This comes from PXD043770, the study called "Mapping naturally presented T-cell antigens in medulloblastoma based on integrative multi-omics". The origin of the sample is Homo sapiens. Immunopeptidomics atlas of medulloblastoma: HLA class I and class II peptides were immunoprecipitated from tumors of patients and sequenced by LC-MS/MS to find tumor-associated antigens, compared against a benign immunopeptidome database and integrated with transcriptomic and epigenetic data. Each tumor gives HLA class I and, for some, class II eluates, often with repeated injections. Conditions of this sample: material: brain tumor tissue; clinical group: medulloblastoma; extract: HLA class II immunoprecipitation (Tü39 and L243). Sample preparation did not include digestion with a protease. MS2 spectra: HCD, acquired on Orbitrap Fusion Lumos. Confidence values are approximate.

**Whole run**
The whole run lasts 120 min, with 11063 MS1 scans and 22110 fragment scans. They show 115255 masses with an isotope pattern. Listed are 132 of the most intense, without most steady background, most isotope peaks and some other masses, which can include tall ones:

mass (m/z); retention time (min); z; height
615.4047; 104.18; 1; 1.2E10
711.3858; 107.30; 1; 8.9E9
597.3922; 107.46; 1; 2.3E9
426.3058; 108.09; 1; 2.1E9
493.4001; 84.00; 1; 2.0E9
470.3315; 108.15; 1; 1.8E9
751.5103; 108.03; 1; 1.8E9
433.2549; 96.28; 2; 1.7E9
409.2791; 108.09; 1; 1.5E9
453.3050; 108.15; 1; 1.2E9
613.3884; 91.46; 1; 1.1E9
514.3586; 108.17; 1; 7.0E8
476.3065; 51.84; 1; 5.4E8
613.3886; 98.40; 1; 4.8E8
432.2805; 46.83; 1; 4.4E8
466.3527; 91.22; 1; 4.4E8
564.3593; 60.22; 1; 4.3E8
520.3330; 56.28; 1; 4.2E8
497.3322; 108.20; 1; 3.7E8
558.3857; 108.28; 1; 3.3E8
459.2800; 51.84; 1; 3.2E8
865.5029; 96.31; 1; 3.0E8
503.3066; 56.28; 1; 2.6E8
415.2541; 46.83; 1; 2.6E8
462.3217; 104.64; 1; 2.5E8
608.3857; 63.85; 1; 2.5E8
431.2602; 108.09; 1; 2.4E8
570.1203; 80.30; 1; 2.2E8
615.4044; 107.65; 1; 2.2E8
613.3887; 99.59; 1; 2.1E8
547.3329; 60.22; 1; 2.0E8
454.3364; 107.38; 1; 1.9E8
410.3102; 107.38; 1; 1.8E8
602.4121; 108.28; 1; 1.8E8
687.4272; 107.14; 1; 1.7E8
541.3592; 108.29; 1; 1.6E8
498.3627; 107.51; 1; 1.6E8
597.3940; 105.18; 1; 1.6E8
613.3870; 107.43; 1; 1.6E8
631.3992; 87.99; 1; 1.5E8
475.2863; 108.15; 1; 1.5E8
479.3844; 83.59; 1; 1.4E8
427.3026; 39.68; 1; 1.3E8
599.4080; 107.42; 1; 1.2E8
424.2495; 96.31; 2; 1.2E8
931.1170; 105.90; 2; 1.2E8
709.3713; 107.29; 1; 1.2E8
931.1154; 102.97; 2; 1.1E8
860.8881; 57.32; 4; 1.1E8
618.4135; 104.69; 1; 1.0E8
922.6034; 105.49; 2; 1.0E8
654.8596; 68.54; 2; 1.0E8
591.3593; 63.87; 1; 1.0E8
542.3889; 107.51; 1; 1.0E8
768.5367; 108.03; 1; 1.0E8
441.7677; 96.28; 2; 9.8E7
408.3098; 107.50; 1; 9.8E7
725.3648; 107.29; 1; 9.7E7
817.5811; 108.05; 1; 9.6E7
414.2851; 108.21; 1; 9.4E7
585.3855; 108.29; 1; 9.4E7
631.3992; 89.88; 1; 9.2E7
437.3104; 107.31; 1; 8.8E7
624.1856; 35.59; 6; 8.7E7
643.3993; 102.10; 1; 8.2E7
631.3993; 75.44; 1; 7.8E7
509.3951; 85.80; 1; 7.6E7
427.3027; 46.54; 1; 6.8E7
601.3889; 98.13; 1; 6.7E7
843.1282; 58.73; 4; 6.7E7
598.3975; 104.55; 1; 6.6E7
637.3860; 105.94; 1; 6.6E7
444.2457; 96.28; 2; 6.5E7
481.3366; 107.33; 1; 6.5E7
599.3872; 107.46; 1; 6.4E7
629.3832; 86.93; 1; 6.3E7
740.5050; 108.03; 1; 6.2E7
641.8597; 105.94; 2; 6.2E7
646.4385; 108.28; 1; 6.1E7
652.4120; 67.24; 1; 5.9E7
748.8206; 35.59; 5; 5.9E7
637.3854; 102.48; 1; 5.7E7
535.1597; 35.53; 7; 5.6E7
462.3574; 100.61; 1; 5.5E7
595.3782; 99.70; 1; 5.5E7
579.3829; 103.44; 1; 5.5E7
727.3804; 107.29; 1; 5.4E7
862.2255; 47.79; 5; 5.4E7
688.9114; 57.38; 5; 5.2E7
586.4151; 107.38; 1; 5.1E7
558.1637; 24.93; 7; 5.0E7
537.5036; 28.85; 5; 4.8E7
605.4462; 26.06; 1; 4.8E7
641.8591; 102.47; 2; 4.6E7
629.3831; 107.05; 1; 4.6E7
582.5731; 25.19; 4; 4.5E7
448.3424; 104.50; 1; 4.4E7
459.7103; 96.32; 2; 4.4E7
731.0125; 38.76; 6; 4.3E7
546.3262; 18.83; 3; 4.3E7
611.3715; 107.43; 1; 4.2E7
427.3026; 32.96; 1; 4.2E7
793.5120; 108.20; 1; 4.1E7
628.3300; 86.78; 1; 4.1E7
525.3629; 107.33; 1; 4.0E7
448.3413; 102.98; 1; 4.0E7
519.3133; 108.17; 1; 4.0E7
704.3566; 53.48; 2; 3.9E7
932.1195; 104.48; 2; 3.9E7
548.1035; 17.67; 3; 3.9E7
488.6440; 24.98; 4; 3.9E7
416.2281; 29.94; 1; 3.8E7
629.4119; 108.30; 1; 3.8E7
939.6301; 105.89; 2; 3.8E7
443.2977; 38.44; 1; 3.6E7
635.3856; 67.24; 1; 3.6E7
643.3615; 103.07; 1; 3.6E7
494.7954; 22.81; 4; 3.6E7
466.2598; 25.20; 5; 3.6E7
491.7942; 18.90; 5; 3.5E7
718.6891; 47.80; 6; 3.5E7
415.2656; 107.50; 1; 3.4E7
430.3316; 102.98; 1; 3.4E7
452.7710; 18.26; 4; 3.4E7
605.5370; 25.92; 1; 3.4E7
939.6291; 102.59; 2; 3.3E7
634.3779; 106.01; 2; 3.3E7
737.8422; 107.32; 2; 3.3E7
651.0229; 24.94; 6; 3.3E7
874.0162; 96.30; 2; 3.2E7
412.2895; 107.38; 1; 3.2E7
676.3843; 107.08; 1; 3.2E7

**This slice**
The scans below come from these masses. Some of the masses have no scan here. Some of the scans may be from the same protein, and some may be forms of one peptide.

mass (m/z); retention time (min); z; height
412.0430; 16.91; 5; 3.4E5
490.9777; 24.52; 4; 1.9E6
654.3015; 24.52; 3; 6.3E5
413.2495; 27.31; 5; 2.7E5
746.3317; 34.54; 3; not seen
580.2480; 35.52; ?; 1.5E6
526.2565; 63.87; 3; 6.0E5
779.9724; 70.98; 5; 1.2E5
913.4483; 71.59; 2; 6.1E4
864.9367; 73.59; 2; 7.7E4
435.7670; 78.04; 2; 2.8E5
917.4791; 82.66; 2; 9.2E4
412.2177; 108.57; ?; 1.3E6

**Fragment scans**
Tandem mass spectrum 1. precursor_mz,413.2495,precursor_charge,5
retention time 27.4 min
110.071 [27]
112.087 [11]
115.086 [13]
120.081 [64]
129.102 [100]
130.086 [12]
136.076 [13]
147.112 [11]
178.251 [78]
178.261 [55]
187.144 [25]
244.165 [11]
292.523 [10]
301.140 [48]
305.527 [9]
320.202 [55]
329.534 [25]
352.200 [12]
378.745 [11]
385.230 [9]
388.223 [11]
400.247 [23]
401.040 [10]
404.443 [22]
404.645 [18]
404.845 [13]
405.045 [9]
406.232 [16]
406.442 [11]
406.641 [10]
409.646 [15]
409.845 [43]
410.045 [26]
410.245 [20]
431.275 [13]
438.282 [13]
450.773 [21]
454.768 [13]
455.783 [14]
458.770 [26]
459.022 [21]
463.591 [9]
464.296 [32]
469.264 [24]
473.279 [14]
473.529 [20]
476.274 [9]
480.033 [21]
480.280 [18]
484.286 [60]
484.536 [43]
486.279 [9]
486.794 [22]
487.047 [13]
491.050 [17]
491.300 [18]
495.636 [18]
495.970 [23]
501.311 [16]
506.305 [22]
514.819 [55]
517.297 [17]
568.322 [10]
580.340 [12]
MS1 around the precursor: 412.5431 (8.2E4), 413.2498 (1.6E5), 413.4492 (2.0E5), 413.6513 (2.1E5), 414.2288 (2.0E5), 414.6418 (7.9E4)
Annotation: R-NH3 immonium (112.087) | F immonium (120.081) | y1-H2O (129.102) | y1-NH3 (130.086) | y1 (147.112) | a2 (187.144) | b6++ (378.745) | prec-H2O^5 (409.646) | prec-NH3^5 (409.845) | prec-NH3^5 iso1 (410.045) | prec-NH3^5 iso2 (410.245) | y3 (431.275) | y7-NH3++ (455.783) | y7++ (464.296) | b11+++ (469.264) | y8-NH3++ (506.305) | y8++ (514.819) | b9++ (568.322) | y9++ (580.340)
Possible sequences:
1. TIRTRKFMTNRLLQRK	fairly confident
Source protein: Small ribosomal subunit protein eS24 (RPS24, P62847)

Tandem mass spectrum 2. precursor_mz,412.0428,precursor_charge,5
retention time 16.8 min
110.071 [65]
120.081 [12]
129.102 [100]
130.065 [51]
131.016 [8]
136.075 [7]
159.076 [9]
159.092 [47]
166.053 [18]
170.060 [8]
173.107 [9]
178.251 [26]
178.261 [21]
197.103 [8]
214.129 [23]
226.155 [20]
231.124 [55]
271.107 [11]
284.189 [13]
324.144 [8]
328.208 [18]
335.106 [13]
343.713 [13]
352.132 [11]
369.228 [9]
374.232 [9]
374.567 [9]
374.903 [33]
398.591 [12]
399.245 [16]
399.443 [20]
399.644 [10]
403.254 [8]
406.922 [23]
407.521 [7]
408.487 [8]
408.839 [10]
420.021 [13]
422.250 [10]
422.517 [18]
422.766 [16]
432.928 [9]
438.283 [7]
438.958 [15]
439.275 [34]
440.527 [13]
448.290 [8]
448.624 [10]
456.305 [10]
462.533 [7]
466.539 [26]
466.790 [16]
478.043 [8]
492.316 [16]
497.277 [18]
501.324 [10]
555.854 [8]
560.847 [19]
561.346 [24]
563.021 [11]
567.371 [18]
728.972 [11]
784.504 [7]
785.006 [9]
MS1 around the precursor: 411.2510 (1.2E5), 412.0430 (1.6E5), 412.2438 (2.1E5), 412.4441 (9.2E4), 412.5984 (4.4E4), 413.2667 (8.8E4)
Annotation: H immonium (110.071) | W immonium (159.092) | y1 (166.053) | b2-NH3 (197.103) | b2 (214.129) | b5++ (284.189) | b6-H2O++ (343.713) | y2 (352.132) | prec-CH4SO^5 (399.245) | prec-CH4SO^5 iso1 (399.443) | prec-CH4SO^5 iso2 (399.644) | b4-NH3 (422.250) | b4 (439.275) | b12+++ (448.290) | b12+++ iso1 (448.624) | y12+++ (497.277) | b5 (567.371) | b14++ (784.504) | b14++ iso1 (785.006)
Possible sequences:
1. RGPKKHLKRVAAPKHWM(+15.99)	fairly confident
Source protein: Small ribosomal subunit protein eS4, X isoform (RPS4X, P62701) (or a close relative)

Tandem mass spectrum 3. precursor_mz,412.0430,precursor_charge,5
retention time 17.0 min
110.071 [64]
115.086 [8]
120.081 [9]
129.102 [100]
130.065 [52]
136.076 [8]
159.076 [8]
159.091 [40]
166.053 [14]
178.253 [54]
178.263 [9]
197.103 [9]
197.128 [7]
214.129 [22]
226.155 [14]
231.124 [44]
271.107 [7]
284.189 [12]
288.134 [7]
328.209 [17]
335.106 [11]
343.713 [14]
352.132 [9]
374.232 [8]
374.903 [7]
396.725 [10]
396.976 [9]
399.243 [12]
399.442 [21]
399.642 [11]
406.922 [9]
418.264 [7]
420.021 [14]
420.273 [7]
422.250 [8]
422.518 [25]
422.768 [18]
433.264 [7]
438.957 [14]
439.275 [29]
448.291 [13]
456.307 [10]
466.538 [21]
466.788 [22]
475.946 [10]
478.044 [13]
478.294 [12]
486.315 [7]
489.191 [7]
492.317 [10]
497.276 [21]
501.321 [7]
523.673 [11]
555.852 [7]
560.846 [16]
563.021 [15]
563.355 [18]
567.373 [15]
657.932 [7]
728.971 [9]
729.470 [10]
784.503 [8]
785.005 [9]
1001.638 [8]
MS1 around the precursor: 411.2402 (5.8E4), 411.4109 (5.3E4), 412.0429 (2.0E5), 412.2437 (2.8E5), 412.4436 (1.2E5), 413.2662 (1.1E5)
Same precursor as scan 2 and at about the same time. The peaks in common include that scan's b4, b5, b5++, b12+++, b14++, y1, y2 and y12+++.
Annotation: H immonium (110.071) | W immonium (159.091) | y1 (166.053) | b2-NH3 (197.103) | b2 (214.129) | b5++ (284.189) | y2-CH4SO (288.134) | b6-H2O++ (343.713) | y2 (352.132) | prec-CH4SO^5 (399.243) | prec-CH4SO^5 iso1 (399.442) | prec-CH4SO^5 iso2 (399.642) | b4-NH3 (422.250) | b4 (439.275) | b12+++ (448.291) | y3 (489.191) | y12+++ (497.276) | b5 (567.373) | b14++ (784.503) | b14++ iso1 (785.005)
Possible sequences:
1. RGPKKHLKRVAAPKHWM(+15.99)	fairly confident
Source protein: Small ribosomal subunit protein eS4, X isoform (RPS4X, P62701) (or a close relative)

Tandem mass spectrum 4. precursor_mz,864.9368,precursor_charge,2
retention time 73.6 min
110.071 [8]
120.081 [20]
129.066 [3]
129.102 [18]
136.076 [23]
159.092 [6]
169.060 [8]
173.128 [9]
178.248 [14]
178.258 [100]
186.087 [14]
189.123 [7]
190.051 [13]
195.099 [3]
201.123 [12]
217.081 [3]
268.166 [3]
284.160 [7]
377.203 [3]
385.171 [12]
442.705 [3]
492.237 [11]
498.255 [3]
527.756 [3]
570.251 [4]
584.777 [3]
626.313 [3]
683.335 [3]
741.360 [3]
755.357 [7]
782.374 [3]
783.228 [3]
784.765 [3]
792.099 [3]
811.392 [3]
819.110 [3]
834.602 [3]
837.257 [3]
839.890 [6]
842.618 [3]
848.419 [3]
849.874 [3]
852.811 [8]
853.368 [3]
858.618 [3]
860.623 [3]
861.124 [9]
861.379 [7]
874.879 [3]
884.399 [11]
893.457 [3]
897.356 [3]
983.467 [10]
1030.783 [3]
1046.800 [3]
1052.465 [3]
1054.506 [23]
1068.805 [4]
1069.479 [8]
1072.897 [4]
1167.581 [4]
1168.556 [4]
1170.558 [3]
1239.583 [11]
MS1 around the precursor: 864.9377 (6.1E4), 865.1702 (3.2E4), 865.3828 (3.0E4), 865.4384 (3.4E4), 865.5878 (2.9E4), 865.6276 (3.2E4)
Annotation: b2-NH3 (169.060) | b2 (186.087) | y2 (189.123) | y4 (377.203) | b6 (570.251) | b7 (683.335) | b8 (811.392) | b10 (1069.479) | b11 (1168.556) | b12 (1239.583)
Possible sequences:
1. GQPSAEIQEEVALTSLG	fairly confident
Source protein: Inactive tyrosine-protein kinase 7 (PTK7, Q13308)

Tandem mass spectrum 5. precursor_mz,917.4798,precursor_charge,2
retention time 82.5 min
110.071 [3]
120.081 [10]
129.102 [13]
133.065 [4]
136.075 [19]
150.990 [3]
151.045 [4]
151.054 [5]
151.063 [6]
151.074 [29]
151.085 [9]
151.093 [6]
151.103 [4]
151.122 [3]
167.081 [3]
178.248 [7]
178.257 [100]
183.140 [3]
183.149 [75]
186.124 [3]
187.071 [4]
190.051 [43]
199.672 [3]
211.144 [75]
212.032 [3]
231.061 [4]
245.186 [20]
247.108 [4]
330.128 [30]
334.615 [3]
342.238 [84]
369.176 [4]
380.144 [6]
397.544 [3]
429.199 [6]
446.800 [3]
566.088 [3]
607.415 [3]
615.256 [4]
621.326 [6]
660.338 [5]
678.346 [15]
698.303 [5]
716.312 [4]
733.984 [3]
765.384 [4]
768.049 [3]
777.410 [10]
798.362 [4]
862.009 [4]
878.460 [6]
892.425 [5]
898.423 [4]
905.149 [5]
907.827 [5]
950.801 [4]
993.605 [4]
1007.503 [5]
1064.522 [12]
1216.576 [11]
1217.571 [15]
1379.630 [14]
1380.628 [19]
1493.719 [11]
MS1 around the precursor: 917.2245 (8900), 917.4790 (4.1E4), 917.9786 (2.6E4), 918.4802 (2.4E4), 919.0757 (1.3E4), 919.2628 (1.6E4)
Annotation: Y immonium (136.075) | b2 (231.061) | y2 (245.186) | b3 (330.128) | y3 (342.238) | int. TDY (380.144) | b4 (429.199) | b6 (615.256) | b7-H2O (698.303) | b7 (716.312) | b12 (1216.576) | b12 iso1 (1217.571) | b13 (1379.630) | b13 iso1 (1380.628)
Possible sequences:
1. DDVVGETVGKTDYIPLL	confident
Source protein: Microtubule-associated protein 4 (MAP4, P27816)

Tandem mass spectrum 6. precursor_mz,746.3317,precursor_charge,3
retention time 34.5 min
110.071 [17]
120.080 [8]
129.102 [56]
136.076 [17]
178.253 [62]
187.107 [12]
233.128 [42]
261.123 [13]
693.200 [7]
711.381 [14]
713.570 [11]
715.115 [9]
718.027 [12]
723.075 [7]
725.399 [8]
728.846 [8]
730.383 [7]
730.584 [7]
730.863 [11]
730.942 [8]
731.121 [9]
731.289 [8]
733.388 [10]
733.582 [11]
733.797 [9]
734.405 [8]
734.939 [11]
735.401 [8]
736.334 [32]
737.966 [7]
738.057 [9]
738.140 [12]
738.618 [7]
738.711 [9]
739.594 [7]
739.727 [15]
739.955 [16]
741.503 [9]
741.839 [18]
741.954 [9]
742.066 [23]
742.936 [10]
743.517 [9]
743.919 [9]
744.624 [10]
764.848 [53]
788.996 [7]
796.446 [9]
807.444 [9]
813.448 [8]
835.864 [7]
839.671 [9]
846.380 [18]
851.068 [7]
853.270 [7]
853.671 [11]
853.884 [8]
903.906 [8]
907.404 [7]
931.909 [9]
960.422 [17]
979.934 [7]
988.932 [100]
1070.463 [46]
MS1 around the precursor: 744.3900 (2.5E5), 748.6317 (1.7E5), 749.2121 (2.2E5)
Annotation: Y immonium (136.076) | a2 (233.128) | b2 (261.123) | y16++ (736.334) | y17++ (764.848) | y18++ (846.380) | y20++ (931.909) | y21++ (960.422) | y22-H2O++ (979.934) | y22++ (988.932) | y23++ (1070.463)
Possible sequences:
1. PYGGGNYGPGGSGGSGGYGGRSRY	fairly confident
Source protein: Heterogeneous nuclear ribonucleoproteins A2/B1 (HNRNPA2B1, P22626)

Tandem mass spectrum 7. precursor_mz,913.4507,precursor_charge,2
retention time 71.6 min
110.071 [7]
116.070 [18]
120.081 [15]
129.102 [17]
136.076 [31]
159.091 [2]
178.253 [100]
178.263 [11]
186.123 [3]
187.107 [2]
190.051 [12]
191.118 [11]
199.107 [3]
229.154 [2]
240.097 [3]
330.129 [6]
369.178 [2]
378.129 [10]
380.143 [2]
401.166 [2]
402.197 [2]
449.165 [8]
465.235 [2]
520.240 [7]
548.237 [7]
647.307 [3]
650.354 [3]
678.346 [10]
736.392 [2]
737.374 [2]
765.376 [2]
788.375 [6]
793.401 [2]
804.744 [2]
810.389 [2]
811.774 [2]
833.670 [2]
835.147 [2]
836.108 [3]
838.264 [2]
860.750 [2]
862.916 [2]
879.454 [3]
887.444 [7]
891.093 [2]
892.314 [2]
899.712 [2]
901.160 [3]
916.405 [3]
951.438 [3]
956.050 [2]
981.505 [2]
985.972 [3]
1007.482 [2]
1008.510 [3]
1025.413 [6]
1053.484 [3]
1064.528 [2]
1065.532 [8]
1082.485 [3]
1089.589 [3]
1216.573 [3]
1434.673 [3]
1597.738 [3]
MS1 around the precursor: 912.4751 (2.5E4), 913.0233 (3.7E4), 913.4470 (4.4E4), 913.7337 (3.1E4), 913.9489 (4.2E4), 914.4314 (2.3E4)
Annotation: y1 (116.070) | F immonium (120.081) | Y immonium (136.076) | a2 (191.118) | y2 (229.154) | int. DDV (330.129) | int. FDD (378.129) | int. TDY (380.143) | int. GKTD (402.197) | b4 (449.165) | a5 (520.240) | b5 (548.237) | b6 (647.307) | y6 (736.392) | y7 (793.401) | b9-H2O (916.405) | b14 (1434.673) | b15 (1597.738)
Possible sequences:
1. AFDDVVGETVGKTDYIP	confident
Source protein: Microtubule-associated protein 4 (MAP4, P27816)

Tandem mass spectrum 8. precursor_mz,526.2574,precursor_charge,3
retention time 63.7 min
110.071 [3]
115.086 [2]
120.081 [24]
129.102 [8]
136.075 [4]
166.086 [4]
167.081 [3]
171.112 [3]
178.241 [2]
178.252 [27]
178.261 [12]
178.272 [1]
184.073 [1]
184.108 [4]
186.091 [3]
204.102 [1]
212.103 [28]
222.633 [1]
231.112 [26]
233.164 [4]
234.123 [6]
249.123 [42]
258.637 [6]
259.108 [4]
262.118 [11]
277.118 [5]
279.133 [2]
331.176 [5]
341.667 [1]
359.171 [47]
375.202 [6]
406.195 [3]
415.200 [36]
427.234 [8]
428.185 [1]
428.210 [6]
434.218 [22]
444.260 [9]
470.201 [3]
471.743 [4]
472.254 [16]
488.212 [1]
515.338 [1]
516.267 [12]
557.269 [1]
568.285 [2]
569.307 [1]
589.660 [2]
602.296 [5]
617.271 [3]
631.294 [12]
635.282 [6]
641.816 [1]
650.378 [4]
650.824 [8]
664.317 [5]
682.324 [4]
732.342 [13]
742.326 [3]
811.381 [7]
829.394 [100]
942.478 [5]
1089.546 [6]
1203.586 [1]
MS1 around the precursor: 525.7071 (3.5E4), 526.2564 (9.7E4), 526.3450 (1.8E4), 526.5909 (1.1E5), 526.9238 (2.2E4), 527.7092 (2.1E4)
Annotation: H immonium (110.071) | F immonium (120.081) | y1 (166.086) | int. PN-CO (184.108) | int. PN (212.103) | int. NF-CO (234.123) | a2 (249.123) | y4++ (258.637) | b2-H2O (259.108) | int. NF (262.118) | b2 (277.118) | int. FPN (359.171) | int. NFI (375.202) | y7-H2O++ (406.195) | y7++ (415.200) | y11+++ (434.218) | b4-H2O (470.201) | y8++ (471.743) | int. PNFI (472.254) | b4 (488.212) | y4 (516.267) | int. PNFIP (569.307) | y10++ (602.296) | b5-H2O (617.271) | y5 (631.294) | b5 (635.282) | y11-H2O++ (641.816) | y11++ (650.824) | int. PTDGRH (664.317) | y6 (732.342) | y7-H2O (811.381) | y7 (829.394) | y8 (942.478) | y9 (1089.546) | y10 (1203.586)
Possible sequences:
1. EFPNFIPTDGRHF	confident
Source protein: Contactin-2 (CNTN2, Q02246)

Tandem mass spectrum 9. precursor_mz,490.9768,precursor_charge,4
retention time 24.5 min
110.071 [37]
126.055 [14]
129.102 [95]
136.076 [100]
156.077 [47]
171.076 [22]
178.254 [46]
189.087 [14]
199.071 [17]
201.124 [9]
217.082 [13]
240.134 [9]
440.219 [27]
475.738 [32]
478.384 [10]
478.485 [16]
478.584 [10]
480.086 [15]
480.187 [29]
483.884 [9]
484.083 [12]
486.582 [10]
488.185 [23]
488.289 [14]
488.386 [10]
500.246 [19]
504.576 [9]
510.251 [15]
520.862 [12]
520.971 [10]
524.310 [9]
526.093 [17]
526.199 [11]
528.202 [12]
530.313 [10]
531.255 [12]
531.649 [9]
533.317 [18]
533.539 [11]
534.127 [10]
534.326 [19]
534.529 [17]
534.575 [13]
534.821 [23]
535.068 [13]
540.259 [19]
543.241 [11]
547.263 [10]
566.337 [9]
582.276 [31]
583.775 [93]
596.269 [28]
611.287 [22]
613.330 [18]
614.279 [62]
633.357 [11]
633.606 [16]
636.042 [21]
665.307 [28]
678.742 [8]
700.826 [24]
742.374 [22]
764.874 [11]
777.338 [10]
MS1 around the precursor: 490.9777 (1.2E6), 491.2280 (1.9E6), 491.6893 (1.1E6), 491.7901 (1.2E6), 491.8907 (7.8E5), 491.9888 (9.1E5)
Annotation: H immonium (110.071) | Y immonium (136.076) | y1 (156.077) | a2 (189.087) | b2-H2O (199.071) | int. IS (201.124) | b2 (217.082) | y7++ (440.219) | y8++ (475.738) | y4 (500.246) | y13+++ (510.251) | y9-H2O++ (531.255) | y9++ (540.259) | b5-H2O (543.241) | y15+++ (582.276) | y10++ (583.775) | y16+++ (611.287) | y5 (613.330) | b6-H2O (614.279) | y11++ (665.307) | y12++ (700.826) | y6 (742.374) | y13++ (764.874) | b7-H2O (777.338)
Possible sequences:
1. ESSEKAYSEAHEISKEH	confident
Source protein: 14-3-3 protein gamma (YWHAG, P61981)

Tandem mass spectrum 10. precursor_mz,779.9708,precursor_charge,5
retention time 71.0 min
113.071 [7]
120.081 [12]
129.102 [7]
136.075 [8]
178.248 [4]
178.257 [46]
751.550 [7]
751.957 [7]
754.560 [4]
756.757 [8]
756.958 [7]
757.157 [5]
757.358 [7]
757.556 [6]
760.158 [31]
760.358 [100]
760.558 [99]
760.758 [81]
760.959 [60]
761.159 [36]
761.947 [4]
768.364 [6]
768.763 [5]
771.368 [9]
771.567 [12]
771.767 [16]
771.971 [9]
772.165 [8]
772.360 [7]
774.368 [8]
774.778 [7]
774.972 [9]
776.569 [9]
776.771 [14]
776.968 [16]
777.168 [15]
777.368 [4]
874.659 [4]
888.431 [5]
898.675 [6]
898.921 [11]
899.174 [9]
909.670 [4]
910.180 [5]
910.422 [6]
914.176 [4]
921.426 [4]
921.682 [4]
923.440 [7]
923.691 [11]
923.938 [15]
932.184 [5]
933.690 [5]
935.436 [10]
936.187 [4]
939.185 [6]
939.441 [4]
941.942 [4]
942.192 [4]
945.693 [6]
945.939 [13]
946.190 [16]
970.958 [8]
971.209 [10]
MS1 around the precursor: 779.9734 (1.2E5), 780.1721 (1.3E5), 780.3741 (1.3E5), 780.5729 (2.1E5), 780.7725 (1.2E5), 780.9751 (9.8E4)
Annotation: no assignments
Possible sequences: unidentified

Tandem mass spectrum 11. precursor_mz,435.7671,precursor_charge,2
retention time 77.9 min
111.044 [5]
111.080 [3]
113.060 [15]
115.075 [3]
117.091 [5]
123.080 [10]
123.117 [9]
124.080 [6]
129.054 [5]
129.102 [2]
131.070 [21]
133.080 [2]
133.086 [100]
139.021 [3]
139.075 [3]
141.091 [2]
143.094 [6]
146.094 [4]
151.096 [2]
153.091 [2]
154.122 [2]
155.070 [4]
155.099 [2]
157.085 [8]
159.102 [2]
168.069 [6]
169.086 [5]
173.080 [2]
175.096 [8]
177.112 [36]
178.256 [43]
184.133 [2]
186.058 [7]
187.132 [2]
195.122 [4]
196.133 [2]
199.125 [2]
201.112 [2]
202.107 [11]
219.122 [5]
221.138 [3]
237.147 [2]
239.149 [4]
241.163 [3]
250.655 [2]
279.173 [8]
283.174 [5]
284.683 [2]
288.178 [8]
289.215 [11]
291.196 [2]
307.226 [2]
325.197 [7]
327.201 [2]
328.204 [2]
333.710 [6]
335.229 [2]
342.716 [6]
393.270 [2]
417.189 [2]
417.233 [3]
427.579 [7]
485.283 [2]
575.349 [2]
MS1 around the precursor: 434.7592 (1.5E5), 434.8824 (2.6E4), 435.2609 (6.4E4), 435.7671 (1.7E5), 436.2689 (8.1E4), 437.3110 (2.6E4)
Annotation: no assignments
Possible sequences: no reliable match

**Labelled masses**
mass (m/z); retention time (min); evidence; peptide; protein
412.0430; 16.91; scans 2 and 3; RGPKKHLKRVAAPKHWM(+15.99); RPS4X (or a close relative)
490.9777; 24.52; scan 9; ESSEKAYSEAHEISKEH; YWHAG
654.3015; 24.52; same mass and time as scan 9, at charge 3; ESSEKAYSEAHEISKEH; YWHAG
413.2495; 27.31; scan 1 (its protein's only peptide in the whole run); TIRTRKFMTNRLLQRK; RPS24 (rests on one peptide)
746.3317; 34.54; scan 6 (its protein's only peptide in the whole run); PYGGGNYGPGGSGGSGGYGGRSRY; HNRNPA2B1 (rests on one peptide)
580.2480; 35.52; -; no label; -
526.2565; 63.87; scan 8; EFPNFIPTDGRHF; CNTN2
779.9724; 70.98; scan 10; no label; -
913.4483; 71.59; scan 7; AFDDVVGETVGKTDYIP; MAP4
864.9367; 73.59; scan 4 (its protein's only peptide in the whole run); GQPSAEIQEEVALTSLG; PTK7 (rests on one peptide)
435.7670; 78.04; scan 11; no label; -
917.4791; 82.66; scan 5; DDVVGETVGKTDYIPLL; MAP4
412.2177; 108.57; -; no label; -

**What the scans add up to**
- Scans 5 and 7: 2 peptides of Microtubule-associated protein 4 (MAP4, P27816). These scans cover residues 33-51 of its 1152 residues.